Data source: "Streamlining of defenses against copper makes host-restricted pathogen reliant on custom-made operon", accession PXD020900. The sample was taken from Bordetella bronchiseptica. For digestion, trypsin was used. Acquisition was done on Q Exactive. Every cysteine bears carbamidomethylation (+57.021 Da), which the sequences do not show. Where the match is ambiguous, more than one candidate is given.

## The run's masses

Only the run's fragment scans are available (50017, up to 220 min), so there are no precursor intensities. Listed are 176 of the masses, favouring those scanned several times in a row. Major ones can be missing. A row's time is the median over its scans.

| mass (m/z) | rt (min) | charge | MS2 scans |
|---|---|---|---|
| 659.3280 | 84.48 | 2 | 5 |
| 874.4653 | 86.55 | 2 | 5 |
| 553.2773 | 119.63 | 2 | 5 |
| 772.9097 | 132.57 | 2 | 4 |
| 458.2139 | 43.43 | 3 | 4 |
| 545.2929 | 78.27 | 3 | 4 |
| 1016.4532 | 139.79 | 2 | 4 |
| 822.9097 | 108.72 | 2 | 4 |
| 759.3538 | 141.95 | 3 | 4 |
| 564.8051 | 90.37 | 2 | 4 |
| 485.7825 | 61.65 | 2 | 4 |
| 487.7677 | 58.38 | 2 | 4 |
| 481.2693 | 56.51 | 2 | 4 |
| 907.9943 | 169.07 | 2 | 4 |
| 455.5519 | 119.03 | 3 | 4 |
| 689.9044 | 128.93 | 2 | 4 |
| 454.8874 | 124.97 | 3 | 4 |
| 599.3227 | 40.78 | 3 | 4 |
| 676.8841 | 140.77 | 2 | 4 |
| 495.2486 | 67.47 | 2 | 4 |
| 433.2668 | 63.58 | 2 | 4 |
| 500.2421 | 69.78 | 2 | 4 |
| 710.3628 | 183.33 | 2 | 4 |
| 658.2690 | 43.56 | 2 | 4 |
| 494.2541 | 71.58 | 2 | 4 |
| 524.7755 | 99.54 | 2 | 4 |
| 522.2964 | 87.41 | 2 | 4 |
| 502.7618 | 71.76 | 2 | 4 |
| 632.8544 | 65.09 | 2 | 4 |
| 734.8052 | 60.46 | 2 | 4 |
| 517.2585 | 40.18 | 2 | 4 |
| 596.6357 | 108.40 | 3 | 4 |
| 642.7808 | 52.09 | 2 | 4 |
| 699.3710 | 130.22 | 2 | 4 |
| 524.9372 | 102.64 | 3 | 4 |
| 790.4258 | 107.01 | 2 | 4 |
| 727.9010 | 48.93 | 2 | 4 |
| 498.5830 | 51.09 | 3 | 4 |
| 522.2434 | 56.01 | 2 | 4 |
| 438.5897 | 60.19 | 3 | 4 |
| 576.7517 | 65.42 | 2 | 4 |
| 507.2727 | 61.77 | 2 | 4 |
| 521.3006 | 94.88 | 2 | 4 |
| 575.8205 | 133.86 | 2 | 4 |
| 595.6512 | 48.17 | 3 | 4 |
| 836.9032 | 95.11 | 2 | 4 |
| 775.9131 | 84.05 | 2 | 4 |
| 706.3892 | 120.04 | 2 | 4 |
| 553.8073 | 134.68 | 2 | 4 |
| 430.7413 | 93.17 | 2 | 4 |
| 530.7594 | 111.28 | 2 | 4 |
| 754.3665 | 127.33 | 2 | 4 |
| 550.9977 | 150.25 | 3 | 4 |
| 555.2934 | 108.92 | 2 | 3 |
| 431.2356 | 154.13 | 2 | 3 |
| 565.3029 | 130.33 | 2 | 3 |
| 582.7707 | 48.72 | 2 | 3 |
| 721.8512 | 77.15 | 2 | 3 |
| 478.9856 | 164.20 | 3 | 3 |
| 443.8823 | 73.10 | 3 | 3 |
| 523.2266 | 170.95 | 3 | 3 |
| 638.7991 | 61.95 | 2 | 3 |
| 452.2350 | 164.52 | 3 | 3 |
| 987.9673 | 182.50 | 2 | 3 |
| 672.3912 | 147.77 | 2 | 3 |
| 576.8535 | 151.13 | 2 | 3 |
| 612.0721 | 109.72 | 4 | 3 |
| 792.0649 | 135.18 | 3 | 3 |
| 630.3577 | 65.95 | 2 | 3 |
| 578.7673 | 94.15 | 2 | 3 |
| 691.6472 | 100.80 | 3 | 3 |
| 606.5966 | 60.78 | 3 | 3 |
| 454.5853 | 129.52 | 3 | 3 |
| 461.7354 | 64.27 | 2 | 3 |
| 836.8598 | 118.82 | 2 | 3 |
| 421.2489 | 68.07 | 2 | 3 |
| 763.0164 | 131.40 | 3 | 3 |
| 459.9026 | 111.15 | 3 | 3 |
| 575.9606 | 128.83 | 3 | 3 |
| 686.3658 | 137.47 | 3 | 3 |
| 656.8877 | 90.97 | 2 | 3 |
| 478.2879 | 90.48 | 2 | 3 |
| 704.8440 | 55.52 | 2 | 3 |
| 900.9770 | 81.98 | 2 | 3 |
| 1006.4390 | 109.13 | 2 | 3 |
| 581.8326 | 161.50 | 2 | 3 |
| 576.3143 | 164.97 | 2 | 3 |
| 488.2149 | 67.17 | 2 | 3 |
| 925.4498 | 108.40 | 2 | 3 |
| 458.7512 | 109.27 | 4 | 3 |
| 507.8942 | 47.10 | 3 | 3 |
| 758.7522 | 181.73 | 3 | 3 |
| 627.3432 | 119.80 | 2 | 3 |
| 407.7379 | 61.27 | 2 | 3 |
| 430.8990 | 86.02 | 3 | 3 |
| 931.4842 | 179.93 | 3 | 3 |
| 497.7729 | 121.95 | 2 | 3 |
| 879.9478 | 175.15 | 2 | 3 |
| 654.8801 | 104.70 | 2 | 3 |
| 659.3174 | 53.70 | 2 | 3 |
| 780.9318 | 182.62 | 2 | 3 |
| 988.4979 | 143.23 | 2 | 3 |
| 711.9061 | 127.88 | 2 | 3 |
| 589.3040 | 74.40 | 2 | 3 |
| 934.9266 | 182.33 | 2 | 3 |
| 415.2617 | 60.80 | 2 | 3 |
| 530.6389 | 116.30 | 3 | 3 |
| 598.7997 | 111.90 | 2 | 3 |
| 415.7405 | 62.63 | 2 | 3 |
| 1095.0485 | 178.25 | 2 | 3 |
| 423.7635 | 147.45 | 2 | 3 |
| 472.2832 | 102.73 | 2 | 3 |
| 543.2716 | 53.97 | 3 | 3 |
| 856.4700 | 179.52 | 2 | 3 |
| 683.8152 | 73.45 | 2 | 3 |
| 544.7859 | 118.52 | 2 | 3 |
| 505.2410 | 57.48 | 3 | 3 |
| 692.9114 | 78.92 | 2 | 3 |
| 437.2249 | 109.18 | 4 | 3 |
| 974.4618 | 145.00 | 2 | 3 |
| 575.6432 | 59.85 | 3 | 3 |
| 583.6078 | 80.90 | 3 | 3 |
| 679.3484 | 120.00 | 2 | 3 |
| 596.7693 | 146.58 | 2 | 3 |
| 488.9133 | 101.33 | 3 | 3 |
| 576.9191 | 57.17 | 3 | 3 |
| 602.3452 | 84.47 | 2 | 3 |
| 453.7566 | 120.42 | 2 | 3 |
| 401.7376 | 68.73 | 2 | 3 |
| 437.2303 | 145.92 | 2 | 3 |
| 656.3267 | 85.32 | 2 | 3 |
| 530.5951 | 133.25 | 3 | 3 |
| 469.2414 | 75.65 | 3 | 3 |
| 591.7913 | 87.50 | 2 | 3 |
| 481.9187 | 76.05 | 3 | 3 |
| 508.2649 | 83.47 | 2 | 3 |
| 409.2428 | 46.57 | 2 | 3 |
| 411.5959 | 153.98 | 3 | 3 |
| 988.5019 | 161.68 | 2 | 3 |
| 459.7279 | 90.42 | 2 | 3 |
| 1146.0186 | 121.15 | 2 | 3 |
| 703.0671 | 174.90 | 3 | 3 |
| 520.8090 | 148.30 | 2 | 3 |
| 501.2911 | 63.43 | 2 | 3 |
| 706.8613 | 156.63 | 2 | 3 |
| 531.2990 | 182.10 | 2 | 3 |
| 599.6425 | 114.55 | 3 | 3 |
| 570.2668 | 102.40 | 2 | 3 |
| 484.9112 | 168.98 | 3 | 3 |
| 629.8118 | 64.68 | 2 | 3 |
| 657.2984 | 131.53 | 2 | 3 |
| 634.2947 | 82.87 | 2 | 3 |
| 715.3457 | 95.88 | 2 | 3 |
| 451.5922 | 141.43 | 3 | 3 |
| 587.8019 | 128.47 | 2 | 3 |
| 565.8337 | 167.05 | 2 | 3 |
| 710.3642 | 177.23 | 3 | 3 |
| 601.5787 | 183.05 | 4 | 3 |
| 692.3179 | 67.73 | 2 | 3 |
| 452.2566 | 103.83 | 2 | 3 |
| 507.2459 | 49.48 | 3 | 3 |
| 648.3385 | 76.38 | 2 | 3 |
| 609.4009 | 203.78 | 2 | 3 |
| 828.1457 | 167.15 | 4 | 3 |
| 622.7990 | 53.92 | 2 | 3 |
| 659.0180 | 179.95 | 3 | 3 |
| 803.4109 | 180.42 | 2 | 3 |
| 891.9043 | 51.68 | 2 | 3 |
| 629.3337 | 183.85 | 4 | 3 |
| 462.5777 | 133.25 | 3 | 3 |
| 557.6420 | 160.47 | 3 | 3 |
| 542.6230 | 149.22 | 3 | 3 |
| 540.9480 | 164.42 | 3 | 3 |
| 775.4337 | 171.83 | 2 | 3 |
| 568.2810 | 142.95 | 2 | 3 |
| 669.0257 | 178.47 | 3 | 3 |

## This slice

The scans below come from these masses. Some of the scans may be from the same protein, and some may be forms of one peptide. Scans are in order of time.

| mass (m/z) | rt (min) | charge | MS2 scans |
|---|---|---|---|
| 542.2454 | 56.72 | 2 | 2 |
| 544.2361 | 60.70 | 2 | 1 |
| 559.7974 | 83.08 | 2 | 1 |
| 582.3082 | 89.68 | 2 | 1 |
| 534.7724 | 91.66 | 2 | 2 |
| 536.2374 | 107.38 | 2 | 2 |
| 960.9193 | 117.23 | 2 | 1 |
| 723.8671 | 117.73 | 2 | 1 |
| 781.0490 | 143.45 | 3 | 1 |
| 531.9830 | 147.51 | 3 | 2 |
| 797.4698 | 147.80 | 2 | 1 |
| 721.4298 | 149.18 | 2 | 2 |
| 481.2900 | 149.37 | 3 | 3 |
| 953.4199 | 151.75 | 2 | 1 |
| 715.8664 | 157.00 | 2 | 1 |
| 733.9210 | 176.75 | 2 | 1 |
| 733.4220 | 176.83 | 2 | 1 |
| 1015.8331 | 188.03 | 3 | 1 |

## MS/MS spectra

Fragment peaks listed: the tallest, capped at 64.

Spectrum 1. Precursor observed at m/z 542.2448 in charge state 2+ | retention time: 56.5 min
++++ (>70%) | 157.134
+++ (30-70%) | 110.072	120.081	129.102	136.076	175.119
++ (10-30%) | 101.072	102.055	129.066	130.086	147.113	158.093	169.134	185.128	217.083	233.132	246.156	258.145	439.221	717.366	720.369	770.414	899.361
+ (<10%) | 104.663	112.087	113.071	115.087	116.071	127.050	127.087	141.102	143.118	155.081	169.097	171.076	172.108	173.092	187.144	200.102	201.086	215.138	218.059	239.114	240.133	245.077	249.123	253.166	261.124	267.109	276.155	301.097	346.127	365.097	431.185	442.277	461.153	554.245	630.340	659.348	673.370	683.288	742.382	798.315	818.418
Interpreted peaks: 147.113 is y1 +K; 276.155 is y2 +E; 439.221 is y3 +Y; 554.245 is y4 +D; 683.288 is y5 +E; 798.315 is y6 +D; 899.361 is y7 +T; 185.128 is b2 +AI; 129.102 is y1-H2O; 130.086 is y1-NH3; 258.145 is y2-H2O; 157.134 is a2; 346.127 is internal TDE; 461.153 is internal TDED; 102.055 is E immonium; 136.076 is Y immonium
Ranking:
- AITDEDYEK: 0.99
Protein: Universal stress family protein (L490_4080, A0ABR4RLK6)

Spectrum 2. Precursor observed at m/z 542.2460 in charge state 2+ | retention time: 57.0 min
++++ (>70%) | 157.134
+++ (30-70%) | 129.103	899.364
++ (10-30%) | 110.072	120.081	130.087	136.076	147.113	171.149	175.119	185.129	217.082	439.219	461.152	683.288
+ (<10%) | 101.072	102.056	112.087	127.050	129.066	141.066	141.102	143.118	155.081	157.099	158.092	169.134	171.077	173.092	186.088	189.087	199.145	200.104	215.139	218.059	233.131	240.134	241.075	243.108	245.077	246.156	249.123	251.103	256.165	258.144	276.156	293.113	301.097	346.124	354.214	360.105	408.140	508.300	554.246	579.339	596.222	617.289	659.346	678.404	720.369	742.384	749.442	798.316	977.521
The same precursor as scan 1. Shared peaks include that scan's b2, y1, y2, y3, y4, y5, y6 and y7.
Interpreted peaks: 147.113 is y1 +K; 276.156 is y2 +E; 439.219 is y3 +Y; 554.246 is y4 +D; 683.288 is y5 +E; 798.316 is y6 +D; 899.364 is y7 +T; 185.129 is b2 +AI; 129.103 is y1-H2O; 130.087 is y1-NH3; 258.144 is y2-H2O; 157.134 is a2; 189.087 is internal TD-CO; 215.139 is internal IT; 217.082 is internal TD; 245.077 is internal DE; 293.113 is internal YE; 346.124 is internal TDE; 360.105 is internal DED; 408.140 is internal EDY; 461.152 is internal TDED; 102.056 is E immonium; 136.076 is Y immonium
Ranking:
- AITDEDYEK: 0.99
Protein: Universal stress family protein (L490_4080, A0ABR4RLK6)

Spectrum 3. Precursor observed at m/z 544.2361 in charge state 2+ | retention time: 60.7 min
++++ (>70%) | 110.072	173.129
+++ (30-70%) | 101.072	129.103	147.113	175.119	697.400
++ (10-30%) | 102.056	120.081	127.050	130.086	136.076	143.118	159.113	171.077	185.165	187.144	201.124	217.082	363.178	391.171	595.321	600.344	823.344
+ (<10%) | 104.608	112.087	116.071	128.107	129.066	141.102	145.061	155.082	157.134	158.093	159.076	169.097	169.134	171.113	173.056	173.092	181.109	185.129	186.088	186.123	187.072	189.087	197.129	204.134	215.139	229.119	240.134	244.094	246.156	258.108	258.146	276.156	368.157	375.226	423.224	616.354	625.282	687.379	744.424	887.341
Interpreted peaks: 147.113 is y1 +K; 276.156 is y2 +E; 423.224 is y3 +F; 625.282 is y5 +SD; 887.341 is y7 +DM[Oxidation]; 201.124 is b2 +TV; 129.103 is y1-H2O; 130.086 is y1-NH3; 258.146 is y2-H2O; 823.344 is y7-CH4SO; 173.129 is a2; 102.056 is E immonium; 120.081 is F immonium
Ranking:
- TVDM[Oxidation]SDFEK: 0.99
Protein: ATP-dependent zinc metalloprotease FtsH (hflB, A0ABR4R7W6)

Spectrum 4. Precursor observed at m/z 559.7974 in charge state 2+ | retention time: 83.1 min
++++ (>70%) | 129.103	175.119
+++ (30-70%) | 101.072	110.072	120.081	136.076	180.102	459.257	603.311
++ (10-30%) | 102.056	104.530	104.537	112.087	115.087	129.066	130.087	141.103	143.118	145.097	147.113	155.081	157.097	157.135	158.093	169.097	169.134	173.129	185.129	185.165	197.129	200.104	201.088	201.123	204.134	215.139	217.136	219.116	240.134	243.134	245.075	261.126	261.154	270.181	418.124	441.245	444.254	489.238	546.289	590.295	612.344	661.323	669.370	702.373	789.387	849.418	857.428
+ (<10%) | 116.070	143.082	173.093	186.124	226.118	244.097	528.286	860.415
Interpreted peaks: 147.113 is y1 +K; 204.134 is y2 +G; 459.257 is y5 +PGT; 546.289 is y6 +S; 603.311 is y7 +G; 702.373 is y8 +V; 849.418 is y9 +M[Oxidation]; 157.097 is b2 +GV; 270.181 is b3 +L; 130.087 is y1-NH3; 186.124 is y2-H2O; 441.245 is y5-H2O; 129.103 is a2
Ranking:
- GVLM[Oxidation]VGSPGTGK: 0.99
Protein: ATP-dependent zinc metalloprotease FtsH (hflB, A0ABR4R7W6)

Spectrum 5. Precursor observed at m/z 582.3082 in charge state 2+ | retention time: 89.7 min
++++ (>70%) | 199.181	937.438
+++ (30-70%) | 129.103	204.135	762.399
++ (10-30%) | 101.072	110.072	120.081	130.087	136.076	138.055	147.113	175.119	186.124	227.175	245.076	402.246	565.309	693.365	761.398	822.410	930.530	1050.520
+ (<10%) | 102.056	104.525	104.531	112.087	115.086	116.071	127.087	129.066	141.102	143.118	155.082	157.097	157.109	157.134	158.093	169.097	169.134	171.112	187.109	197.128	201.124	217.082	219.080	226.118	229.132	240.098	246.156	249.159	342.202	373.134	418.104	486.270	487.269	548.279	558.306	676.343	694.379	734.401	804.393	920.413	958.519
Interpreted peaks: 175.119 is y1 +R; 246.156 is y2 +A; 402.246 is y4 +GV; 565.309 is y5 +Y; 693.365 is y6 +Q; 822.410 is y7 +E; 937.438 is y8 +D; 1050.520 is y9 +I; 227.175 is b2 +II; 342.202 is b3 +D; 157.109 is y1-H2O; 158.093 is y1-NH3; 229.132 is y2-NH3; 548.279 is y5-NH3; 676.343 is y6-NH3; 804.393 is y7-H2O; 920.413 is y8-NH3; 199.181 is a2; 129.103 is internal GV-CO; 143.118 is internal VA-CO; 157.097 is internal GV; 171.112 is internal VA; 217.082 is internal DE-CO; 245.076 is internal DE; 373.134 is internal DEQ; 101.072 is Q immonium; 102.056 is E immonium; 112.087 is R-NH3 immonium; 136.076 is Y immonium
Ranking:
- IIDEQYGVAR: 0.99
Protein: ATP-dependent zinc metalloprotease FtsH (hflB, A0ABR4R7W6)

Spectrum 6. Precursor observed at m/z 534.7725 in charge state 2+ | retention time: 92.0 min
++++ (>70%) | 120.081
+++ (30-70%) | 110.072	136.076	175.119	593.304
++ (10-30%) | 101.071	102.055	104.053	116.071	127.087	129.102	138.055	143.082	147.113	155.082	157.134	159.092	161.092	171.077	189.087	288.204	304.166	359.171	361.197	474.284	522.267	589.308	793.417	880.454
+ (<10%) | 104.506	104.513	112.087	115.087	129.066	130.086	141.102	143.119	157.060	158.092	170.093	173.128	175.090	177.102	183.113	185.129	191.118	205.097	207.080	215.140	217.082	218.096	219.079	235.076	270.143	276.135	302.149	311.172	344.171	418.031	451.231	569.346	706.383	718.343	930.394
Interpreted peaks: 175.119 is y1 +R; 304.166 is y2 +E; 451.231 is y3 +F; 522.267 is y4 +A; 593.304 is y5 +A; 706.383 is y6 +L; 793.417 is y7 +S; 880.454 is y8 +S; 189.087 is b2 +TS; 158.092 is y1-NH3; 171.077 is b2-H2O; 161.092 is a2; 102.055 is E immonium; 112.087 is R-NH3 immonium; 120.081 is F immonium
Ranking:
- TSSSLAAFER: 0.99
Protein: Flavin reductase-like protein (L490_3864, A0ABR4RAM9)

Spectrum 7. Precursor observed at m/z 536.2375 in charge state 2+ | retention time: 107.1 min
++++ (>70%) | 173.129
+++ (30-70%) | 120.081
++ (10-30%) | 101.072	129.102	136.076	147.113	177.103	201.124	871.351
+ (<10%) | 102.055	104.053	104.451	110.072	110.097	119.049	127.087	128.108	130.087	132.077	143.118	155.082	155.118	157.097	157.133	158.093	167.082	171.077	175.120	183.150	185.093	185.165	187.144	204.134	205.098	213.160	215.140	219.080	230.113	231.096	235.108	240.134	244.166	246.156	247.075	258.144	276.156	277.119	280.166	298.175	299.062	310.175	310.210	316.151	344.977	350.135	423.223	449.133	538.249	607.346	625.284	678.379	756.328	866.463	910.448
Against scan 3, the neutral mass is about 16.00 Da lighter. Recurring here: scan 3's b2, y1, y2, y3 and y5. Moved by the same mass: that scan's y7 to 871.351.
Interpreted peaks: 147.113 is y1 +K; 276.156 is y2 +E; 423.223 is y3 +F; 538.249 is y4 +D; 625.284 is y5 +S; 756.328 is y6 +M; 871.351 is y7 +D; 201.124 is b2 +TV; 316.151 is b3 +D; 129.102 is y1-H2O; 130.087 is y1-NH3; 258.144 is y2-H2O; 173.129 is a2; 219.080 is internal MS; 247.075 is internal DM; 277.119 is internal FE; 350.135 is internal SDF; 449.133 is internal DMSD; 102.055 is E immonium; 104.053 is M immonium; 120.081 is F immonium
Ranking:
- TVDMSDFEK: 0.99
Protein: ATP-dependent zinc metalloprotease FtsH (hflB, A0ABR4R7W6)

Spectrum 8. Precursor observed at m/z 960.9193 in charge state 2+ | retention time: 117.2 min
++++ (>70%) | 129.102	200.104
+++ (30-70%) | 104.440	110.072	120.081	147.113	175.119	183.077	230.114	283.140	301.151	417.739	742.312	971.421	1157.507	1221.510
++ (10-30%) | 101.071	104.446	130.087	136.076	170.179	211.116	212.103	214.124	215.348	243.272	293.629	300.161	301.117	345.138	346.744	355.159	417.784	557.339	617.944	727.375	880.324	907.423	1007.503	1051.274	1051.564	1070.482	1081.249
Interpreted peaks: 147.113 is y1 +K; 742.312 is y6; 971.421 is y8 +TQ; 1221.510 is y10 +SY; 200.104 is b2 +AQ; 301.151 is b3 +T; 129.102 is y1-H2O; 130.087 is y1-NH3; 907.423 is y8-CH4SO; 1070.482 is y9-CH4SO; 1157.507 is y10-CH4SO; 183.077 is b2-NH3; 283.140 is b3-H2O; 301.117 is internal QDG; 101.071 is Q immonium; 120.081 is F immonium; 136.076 is Y immonium
Ranking:
- AQTQDGVSYTQFM[Oxidation]DDAK: 0.90
Protein: ATP-dependent zinc metalloprotease FtsH (hflB, A0ABR4R7W6)

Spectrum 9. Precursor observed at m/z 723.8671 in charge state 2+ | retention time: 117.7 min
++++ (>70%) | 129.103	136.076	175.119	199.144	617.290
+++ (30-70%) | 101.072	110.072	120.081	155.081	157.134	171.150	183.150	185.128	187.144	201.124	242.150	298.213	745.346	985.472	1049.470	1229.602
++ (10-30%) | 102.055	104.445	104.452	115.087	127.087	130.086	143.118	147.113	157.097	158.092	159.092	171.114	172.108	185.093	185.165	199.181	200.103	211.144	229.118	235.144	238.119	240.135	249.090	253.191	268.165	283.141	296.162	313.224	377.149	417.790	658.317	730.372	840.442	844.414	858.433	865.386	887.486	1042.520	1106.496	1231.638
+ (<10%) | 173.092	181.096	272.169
Interpreted peaks: 175.119 is y1 +R; 617.290 is y5; 730.372 is y6 +L; 858.433 is y7 +Q; 185.128 is b2 +AL; 242.150 is b3 +G; 158.092 is y1-NH3; 1042.520 is y9-CH4SO; 157.134 is a2; 377.149 is internal TM[Oxidation]Q; 101.072 is Q immonium; 102.055 is E immonium
Ranking:
- ALGVTM[Oxidation]QLPETDR: 0.99
Protein: ATP-dependent zinc metalloprotease FtsH (hflB, A0ABR4R7W6)

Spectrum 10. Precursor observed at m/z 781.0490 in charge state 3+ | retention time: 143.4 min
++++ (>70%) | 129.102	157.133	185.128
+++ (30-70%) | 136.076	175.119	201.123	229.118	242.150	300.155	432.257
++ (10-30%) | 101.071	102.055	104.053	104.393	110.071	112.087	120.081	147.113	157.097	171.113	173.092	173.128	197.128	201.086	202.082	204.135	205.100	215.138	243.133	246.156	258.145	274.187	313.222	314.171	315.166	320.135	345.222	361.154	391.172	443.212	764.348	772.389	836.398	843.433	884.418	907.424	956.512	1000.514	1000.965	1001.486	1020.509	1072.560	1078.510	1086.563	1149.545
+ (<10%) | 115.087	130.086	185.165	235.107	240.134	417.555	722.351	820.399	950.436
Interpreted peaks: 175.119 is y1 +R; 432.257 is y3 +KE; 820.399 is y13²⁺; 884.418 is y14²⁺ +Q; 1078.510 is y18²⁺; 185.128 is b2 +AL; 242.150 is b3 +G; 157.133 is a2; 240.134 is internal GVT-H2O; 258.145 is internal GVT; 361.154 is internal TMQ; 101.071 is Q immonium; 102.055 is E immonium; 104.053 is M immonium; 112.087 is R-NH3 immonium; 136.076 is Y immonium
Ranking:
- ALGVTMQLPETDRYSMDKER with an M+1 precursor: 0.70
- something unlisted: 0.30
Protein: ATP-dependent zinc metalloprotease FtsH (hflB, A0ABR4R7W6), if the peptide is right

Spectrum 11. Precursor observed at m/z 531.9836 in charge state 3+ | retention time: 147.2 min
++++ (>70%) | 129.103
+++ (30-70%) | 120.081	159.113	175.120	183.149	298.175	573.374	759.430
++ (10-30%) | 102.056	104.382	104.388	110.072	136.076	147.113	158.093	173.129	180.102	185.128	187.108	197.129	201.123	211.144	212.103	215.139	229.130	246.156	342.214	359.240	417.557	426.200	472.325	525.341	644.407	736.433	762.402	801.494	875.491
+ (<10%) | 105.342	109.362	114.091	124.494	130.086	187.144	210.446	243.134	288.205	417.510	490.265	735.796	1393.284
Interpreted peaks: 175.120 is y1 +R; 246.156 is y2 +A; 359.240 is y3 +L; 472.325 is y4 +I; 573.374 is y5 +T; 644.407 is y6 +A; 759.430 is y7 +D; 525.341 is b5; 736.433 is b7 +PN; 158.093 is y1-NH3; 229.130 is y2-NH3; 342.214 is y3-NH3; 211.144 is b2-NH3; 298.175 is internal PLS; 426.200 is internal PNVD
Ranking:
- KVPLSPNVDATILAR: 0.99
Protein: ATP-dependent zinc metalloprotease FtsH (hflB, A0ABR4R7W6)

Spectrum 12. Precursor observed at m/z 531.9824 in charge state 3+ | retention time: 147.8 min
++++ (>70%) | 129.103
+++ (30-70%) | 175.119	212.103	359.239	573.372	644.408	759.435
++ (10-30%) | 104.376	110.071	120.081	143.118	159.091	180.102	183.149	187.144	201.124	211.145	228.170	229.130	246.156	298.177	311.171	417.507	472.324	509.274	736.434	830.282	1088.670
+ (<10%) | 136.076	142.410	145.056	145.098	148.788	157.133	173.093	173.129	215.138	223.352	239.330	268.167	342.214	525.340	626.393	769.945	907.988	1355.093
The same precursor as scan 11. Shared peaks include scan 11's b7, y1, y2, y3, y4, y5, y6 and y7.
Interpreted peaks: 175.119 is y1 +R; 246.156 is y2 +A; 359.239 is y3 +L; 472.324 is y4 +I; 573.372 is y5 +T; 644.408 is y6 +A; 759.435 is y7 +D; 228.170 is b2 +KV; 525.340 is b5 +PLS; 736.434 is b7 +PN; 229.130 is y2-NH3; 342.214 is y3-NH3; 626.393 is y6-H2O; 211.145 is b2-NH3; 298.177 is internal PLS; 311.171 is internal PNV; 509.274 is internal PLSPN
Ranking:
- KVPLSPNVDATILAR: 0.99
Protein: ATP-dependent zinc metalloprotease FtsH (hflB, A0ABR4R7W6)

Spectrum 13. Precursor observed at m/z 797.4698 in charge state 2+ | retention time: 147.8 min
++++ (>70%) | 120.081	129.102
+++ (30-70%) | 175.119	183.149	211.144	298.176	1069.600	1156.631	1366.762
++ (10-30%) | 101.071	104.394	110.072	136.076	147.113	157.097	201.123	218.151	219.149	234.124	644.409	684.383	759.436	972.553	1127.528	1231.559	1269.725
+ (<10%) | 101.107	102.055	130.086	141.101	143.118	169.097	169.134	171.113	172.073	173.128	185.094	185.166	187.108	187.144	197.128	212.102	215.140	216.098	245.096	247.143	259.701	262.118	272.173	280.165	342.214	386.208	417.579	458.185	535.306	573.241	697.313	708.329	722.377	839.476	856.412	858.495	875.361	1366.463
The same neutral mass as scan 12, in a different charge state and at about the same time. Recurring here: that scan's y1, y6 and y7.
Interpreted peaks: 175.119 is y1 +R; 644.409 is y6; 759.436 is y7 +D; 858.495 is y8 +V; 972.553 is y9 +N; 1069.600 is y10 +P; 535.306 is y10²⁺; 1156.631 is y11 +S; 1269.725 is y12 +L; 1366.762 is y13 +P; 342.214 is y3-NH3; 211.144 is b2-NH3; 101.107 is a1; 280.165 is internal PLS-H2O; 298.176 is internal PLS
Ranking:
- KVPLSPNVDATILAR: 0.99
Protein: ATP-dependent zinc metalloprotease FtsH (hflB, A0ABR4R7W6)

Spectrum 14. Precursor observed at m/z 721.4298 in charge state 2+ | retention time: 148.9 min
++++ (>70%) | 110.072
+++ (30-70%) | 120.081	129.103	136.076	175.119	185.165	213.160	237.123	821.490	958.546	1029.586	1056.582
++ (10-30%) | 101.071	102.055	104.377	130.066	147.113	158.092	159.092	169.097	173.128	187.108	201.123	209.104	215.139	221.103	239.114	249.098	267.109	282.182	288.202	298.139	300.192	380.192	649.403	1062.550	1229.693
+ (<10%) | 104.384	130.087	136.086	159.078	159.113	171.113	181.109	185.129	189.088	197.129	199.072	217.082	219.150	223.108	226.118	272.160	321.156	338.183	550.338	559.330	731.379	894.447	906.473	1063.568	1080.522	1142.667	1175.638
Interpreted peaks: 175.119 is y1 +R; 338.183 is y2 +Y; 550.338 is y4 +LV; 649.403 is y5 +V; 821.490 is y7 +TA; 958.546 is y8 +H; 1029.586 is y9 +A; 1142.667 is y10 +L; 1229.693 is y11 +S; 213.160 is b2 +VL; 300.192 is b3 +S; 158.092 is y1-NH3; 321.156 is y2-NH3; 282.182 is b3-H2O; 185.165 is a2; 171.113 is internal AV; 173.128 is internal LS-CO; 181.109 is internal AH-CO; 185.129 is internal LA; 201.123 is internal LS; 209.104 is internal AH; 221.103 is internal HT-H2O; 239.114 is internal HT; 272.160 is internal SLA; 110.072 is H immonium; 136.076 is Y immonium
Ranking:
- VLSLAHTAVLVYR: 0.99
Protein: Universal stress family protein (L490_4080, A0ABR4RLK6)

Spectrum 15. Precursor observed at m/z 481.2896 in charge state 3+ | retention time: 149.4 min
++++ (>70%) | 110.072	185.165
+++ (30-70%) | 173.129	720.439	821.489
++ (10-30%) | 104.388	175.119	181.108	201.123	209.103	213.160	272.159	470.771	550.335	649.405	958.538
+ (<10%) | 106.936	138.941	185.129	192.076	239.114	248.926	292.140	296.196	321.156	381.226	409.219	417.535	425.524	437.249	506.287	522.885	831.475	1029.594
The same neutral mass as scan 14, at another charge and at about the same time. Recurring here: that scan's b2, y1, y4, y5, y7, y8 and y9.
Interpreted peaks: 175.119 is y1 +R; 437.249 is y3 +VY; 550.335 is y4 +L; 649.405 is y5 +V; 720.439 is y6 +A; 821.489 is y7 +T; 958.538 is y8 +H; 1029.594 is y9 +A; 213.160 is b2 +VL; 321.156 is y2-NH3; 470.771 is y8-H2O²⁺; 506.287 is y9-H2O²⁺; 185.165 is a2; 173.129 is internal LS-CO; 181.108 is internal AH-CO; 185.129 is internal LA; 201.123 is internal LS; 209.103 is internal AH; 239.114 is internal HT; 272.159 is internal SLA; 409.219 is internal SLAH; 110.072 is H immonium
Ranking:
- VLSLAHTAVLVYR: 0.99
Protein: Universal stress family protein (L490_4080, A0ABR4RLK6)

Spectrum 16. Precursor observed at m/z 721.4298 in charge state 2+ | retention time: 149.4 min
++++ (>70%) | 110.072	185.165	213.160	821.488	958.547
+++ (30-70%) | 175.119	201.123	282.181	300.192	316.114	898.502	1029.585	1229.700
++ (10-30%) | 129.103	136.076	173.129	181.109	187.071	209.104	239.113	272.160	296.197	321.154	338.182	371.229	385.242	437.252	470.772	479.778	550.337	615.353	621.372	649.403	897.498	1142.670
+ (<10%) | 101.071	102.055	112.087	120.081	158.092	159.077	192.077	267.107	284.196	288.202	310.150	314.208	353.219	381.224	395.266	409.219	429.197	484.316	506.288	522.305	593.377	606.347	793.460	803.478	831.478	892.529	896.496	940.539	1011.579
Same precursor as scan 14. Recurring here: scan 14's y2, y4, y5, y7, y8, y9, y10 and y11.
Interpreted peaks: 175.119 is y1 +R; 338.182 is y2 +Y; 437.252 is y3 +V; 550.337 is y4 +L; 649.403 is y5 +V; 821.488 is y7 +TA; 958.547 is y8 +H; 479.778 is y8²⁺; 1029.585 is y9 +A; 1142.670 is y10 +L; 1229.700 is y11 +S; 615.353 is y11²⁺; 213.160 is b2 +VL; 300.192 is b3 +S; 484.316 is b5 +LA; 621.372 is b6 +H; 793.460 is b8 +TA; 892.529 is b9 +V; 158.092 is y1-NH3; 321.154 is y2-NH3; 803.478 is y7-H2O; 940.539 is y8-H2O; 470.772 is y8-H2O²⁺; 1011.579 is y9-H2O; 506.288 is y9-H2O²⁺; 606.347 is y11-H2O²⁺; 282.181 is b3-H2O; 395.266 is b4-H2O; 185.165 is a2; 593.377 is a6; 173.129 is internal LS-CO; 181.109 is internal AH-CO; 201.123 is internal LS; 209.104 is internal AH; 239.113 is internal HT; 272.160 is internal SLA; 284.196 is internal AVL; 296.197 is internal LSL-H2O; 310.150 is internal AHT; 314.208 is internal LSL; 385.242 is internal LSLA; 409.219 is internal SLAH; 110.072 is H immonium; 112.087 is R-NH3 immonium; 136.076 is Y immonium
Ranking:
- VLSLAHTAVLVYR: 0.99
Protein: Universal stress family protein (L490_4080, A0ABR4RLK6)

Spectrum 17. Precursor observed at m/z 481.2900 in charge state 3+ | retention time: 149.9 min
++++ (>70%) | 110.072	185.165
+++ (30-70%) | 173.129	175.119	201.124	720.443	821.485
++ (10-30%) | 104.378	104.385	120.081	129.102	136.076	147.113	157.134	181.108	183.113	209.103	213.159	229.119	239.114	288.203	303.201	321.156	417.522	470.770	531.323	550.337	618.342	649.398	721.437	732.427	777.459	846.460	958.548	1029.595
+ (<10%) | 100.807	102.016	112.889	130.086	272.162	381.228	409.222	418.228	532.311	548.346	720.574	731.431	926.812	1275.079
Same precursor as scan 15. Recurring here: that scan's b2, y1, y4, y5, y6, y7, y8 and y9.
Interpreted peaks: 175.119 is y1 +R; 550.337 is y4 +LVY; 649.398 is y5 +V; 720.443 is y6 +A; 821.485 is y7 +T; 958.548 is y8 +H; 1029.595 is y9 +A; 213.159 is b2 +VL; 321.156 is y2-NH3; 470.770 is y8-H2O²⁺; 185.165 is a2; 173.129 is internal LS-CO; 181.108 is internal AH-CO; 183.113 is internal LS-H2O; 201.124 is internal LS; 209.103 is internal AH; 239.114 is internal HT; 272.162 is internal SLA; 409.222 is internal SLAH; 110.072 is H immonium; 136.076 is Y immonium
Ranking:
- VLSLAHTAVLVYR: 0.99
Protein: Universal stress family protein (L490_4080, A0ABR4RLK6)
Probably mixed in: LDLSLDGVK, charge 2, m/z 480.27; its peaks: 147.113 is y1; 229.119 is b2; 303.201 is y3; 418.228 is y4; 618.342 is y6; 731.431 is y7; 846.460 is y8

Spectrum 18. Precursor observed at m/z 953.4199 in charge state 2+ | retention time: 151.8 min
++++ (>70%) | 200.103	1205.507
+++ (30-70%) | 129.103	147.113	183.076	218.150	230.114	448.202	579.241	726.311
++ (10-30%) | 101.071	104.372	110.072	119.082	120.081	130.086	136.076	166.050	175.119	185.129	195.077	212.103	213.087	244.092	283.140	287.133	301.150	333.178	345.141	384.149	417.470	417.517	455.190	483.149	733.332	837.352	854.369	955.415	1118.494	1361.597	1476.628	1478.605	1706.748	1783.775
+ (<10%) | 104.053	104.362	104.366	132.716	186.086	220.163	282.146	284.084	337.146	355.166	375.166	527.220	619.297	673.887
Interpreted peaks: 147.113 is y1 +K; 218.150 is y2 +A; 333.178 is y3 +D; 448.202 is y4 +D; 579.241 is y5 +M; 726.311 is y6 +F; 854.369 is y7 +Q; 955.415 is y8 +T; 1118.494 is y9 +Y; 1205.507 is y10 +S; 1361.597 is y12 +GV; 1476.628 is y13 +D; 200.103 is b2 +AQ; 301.150 is b3 +T; 129.103 is y1-H2O; 130.086 is y1-NH3; 837.352 is y7-NH3; 183.076 is b2-NH3; 283.140 is b3-H2O; 212.103 is internal QT-H2O; 230.114 is internal QT; 244.092 is internal QD; 345.141 is internal TQD; 101.071 is Q immonium; 104.053 is M immonium; 120.081 is F immonium; 136.076 is Y immonium
Ranking:
- AQTQDGVSYTQFMDDAK with an M+1 precursor: 0.99
Protein: ATP-dependent zinc metalloprotease FtsH (hflB, A0ABR4R7W6)

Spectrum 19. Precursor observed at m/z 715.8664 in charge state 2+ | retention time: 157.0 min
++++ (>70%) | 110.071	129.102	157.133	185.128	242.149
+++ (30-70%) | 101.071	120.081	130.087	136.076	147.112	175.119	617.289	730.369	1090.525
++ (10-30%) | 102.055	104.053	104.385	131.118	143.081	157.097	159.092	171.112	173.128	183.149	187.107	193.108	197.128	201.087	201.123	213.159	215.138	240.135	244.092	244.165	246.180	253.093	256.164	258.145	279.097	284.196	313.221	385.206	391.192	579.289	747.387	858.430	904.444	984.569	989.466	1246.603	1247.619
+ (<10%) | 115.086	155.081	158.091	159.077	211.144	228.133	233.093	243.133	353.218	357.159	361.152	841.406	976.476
Against scan 9, this peptide measures about 16.00 Da lighter. The peaks in common include that scan's b2, b3, y1, y5, y6 and y7.
Interpreted peaks: 175.119 is y1 +R; 391.192 is y3 +TD; 617.289 is y5 +PE; 730.369 is y6 +L; 858.430 is y7 +Q; 989.466 is y8 +M; 1090.525 is y9 +T; 1246.603 is y11 +GV; 185.128 is b2 +AL; 242.149 is b3 +G; 158.091 is y1-NH3; 841.406 is y7-NH3; 157.133 is a2; 240.135 is internal GVT-H2O; 258.145 is internal GVT; 361.152 is internal TMQ; 101.071 is Q immonium; 102.055 is E immonium; 104.053 is M immonium
Ranking:
- ALGVTMQLPETDR: 0.99
Protein: ATP-dependent zinc metalloprotease FtsH (hflB, A0ABR4R7W6)

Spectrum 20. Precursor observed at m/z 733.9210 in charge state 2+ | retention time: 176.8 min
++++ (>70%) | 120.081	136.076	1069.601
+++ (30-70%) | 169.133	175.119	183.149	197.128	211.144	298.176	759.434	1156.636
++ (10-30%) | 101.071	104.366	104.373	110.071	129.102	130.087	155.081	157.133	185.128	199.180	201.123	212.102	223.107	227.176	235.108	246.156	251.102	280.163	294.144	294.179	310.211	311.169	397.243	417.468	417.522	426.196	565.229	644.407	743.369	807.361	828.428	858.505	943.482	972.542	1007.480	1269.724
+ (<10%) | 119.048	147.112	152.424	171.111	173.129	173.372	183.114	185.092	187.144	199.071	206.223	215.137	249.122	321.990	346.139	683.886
Interpreted peaks: 175.119 is y1 +R; 246.156 is y2 +A; 644.407 is y6; 759.434 is y7 +D; 858.505 is y8 +V; 972.542 is y9 +N; 1069.601 is y10 +P; 1156.636 is y11 +S; 1269.724 is y12 +L; 683.886 is y13²⁺ +P; 197.128 is b2 +VP; 310.211 is b3 +L; 397.243 is b4 +S; 169.133 is a2; 280.163 is internal PLS-H2O; 298.176 is internal PLS; 311.169 is internal PNV; 426.196 is internal PNVD
Ranking:
- VPLSPNVDATILAR with an M+1 precursor: 0.99
Protein: ATP-dependent zinc metalloprotease FtsH (hflB, A0ABR4R7W6)

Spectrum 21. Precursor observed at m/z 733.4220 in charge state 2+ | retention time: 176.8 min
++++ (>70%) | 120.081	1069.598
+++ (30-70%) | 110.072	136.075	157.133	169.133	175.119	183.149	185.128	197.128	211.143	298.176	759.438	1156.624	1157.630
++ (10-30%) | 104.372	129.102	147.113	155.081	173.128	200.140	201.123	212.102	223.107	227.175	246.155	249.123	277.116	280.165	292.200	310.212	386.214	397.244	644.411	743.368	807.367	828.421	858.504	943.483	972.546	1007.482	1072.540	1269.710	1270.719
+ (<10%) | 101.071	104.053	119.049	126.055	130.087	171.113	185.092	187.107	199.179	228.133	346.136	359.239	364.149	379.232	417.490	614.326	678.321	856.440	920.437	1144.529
Against scan 13, this peptide measures about 128.10 Da lighter. The peaks in common include scan 13's y1, y6, y7, y8, y9, y10, y11 and y12.
Interpreted peaks: 175.119 is y1 +R; 246.155 is y2 +A; 359.239 is y3 +L; 644.411 is y6 +ATI; 759.438 is y7 +D; 858.504 is y8 +V; 972.546 is y9 +N; 1069.598 is y10 +P; 1156.624 is y11 +S; 1269.710 is y12 +L; 197.128 is b2 +VP; 310.212 is b3 +L; 397.244 is b4 +S; 292.200 is b3-H2O; 379.232 is b4-H2O; 169.133 is a2; 280.165 is internal PLS-H2O; 298.176 is internal PLS; 1157.630 is y11 13C; 1270.719 is y12 13C
Ranking:
- VPLSPNVDATILAR: 0.99
Protein: ATP-dependent zinc metalloprotease FtsH (hflB, A0ABR4R7W6)

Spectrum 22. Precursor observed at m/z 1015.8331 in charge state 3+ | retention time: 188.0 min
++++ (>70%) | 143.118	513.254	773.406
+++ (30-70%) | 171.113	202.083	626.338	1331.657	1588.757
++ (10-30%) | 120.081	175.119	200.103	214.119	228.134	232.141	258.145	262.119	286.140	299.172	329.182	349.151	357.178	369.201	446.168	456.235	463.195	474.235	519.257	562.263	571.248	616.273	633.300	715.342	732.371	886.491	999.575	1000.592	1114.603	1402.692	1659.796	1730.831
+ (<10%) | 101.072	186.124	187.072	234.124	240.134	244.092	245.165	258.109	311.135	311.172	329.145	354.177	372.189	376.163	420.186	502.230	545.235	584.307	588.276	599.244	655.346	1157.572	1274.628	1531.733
Interpreted peaks: 175.119 is y1 +R; 232.141 is y2 +G; 369.201 is y3 +H; 456.235 is y4 +S; 513.254 is y5 +G; 626.338 is y6 +I; 773.406 is y7 +F; 886.491 is y8 +I; 999.575 is y9 +L; 1114.603 is y10 +D; 1274.628 is y11 +C; 1331.657 is y12 +G; 1402.692 is y13 +A; 1531.733 is y14 +E; 1588.757 is y15 +G; 1659.796 is y16 +A; 1730.831 is y17 +A; 1157.572 is y23²⁺; 171.113 is b2 +AV; 258.145 is b3 +S; 372.189 is b4 +N; 519.257 is b5 +F; 633.300 is b6 +N; 732.371 is b7 +V; 240.134 is b3-H2O; 354.177 is b4-H2O; 502.230 is b5-NH3; 616.273 is b6-NH3; 715.342 is b7-NH3; 143.118 is a2; 186.124 is internal NV-CO; 187.072 is internal AD; 200.103 is internal QA; 202.083 is internal SN; 214.119 is internal NV; 228.134 is internal VQ; 234.124 is internal NF-CO; 244.092 is internal ADG; 258.109 is internal AGE; 262.119 is internal NF; 286.140 is internal VAD; 299.172 is internal VQA; 329.145 is internal AAGE; 349.151 is internal SNF; 357.178 is internal ADGI; 376.163 is internal NFN; 446.168 is internal GCDL; 463.195 is internal SNFN; 101.072 is Q immonium; 120.081 is F immonium
Ranking:
- AVSNFNVADGIVQAAGEAGCDLIFIGSHGR: 0.99
Protein: Universal stress family protein (L490_4080, A0ABR4RLK6)

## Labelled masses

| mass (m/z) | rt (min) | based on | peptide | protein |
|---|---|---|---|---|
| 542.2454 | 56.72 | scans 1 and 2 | AITDEDYEK | Universal stress family protein (A0ABR4RLK6) |
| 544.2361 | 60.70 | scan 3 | TVDM[Oxidation]SDFEK | hflB |
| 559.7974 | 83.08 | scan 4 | GVLM[Oxidation]VGSPGTGK | hflB |
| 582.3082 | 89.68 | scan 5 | IIDEQYGVAR | hflB |
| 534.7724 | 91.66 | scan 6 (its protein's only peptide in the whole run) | TSSSLAAFER | Flavin reductase-like protein (A0ABR4RAM9) (rests on one peptide) |
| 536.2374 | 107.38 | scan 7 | TVDMSDFEK | hflB |
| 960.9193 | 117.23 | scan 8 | AQTQDGVSYTQFM[Oxidation]DDAK | hflB |
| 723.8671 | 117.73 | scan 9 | ALGVTM[Oxidation]QLPETDR | hflB |
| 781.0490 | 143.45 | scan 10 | ALGVTMQLPETDRYSMDKER with an M+1 precursor (uncertain) | hflB, if the peptide is right |
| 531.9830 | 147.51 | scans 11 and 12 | KVPLSPNVDATILAR | hflB |
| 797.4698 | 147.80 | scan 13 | KVPLSPNVDATILAR | hflB |
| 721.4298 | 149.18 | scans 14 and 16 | VLSLAHTAVLVYR | Universal stress family protein (A0ABR4RLK6) |
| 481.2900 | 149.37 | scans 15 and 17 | VLSLAHTAVLVYR | Universal stress family protein (A0ABR4RLK6) |
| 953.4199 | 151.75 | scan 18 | AQTQDGVSYTQFMDDAK with an M+1 precursor | hflB |
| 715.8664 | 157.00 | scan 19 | ALGVTMQLPETDR | hflB |
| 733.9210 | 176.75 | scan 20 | VPLSPNVDATILAR with an M+1 precursor | hflB |
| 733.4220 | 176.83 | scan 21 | VPLSPNVDATILAR | hflB |
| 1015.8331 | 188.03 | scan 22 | AVSNFNVADGIVQAAGEAGCDLIFIGSHGR | Universal stress family protein (A0ABR4RLK6) |

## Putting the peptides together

- Scans 1, 2, 14, 15, 16, 17 and 22: 3 peptides of Universal stress family protein (L490_4080, A0ABR4RLK6). These scans cover residues 56-64, 92-121 and 136-148 of its 156 residues.
- Scans 3, 4, 5, 7, 8, 9, 11, 12, 13, 18, 19, 20 and 21: 7 peptides of ATP-dependent zinc metalloprotease FtsH (hflB, A0ABR4R7W6). These scans cover residues 29-45, 189-200, 339-353, 381-389, 444-456 and 552-561 of its 628 residues. Scan 10 may belong here too.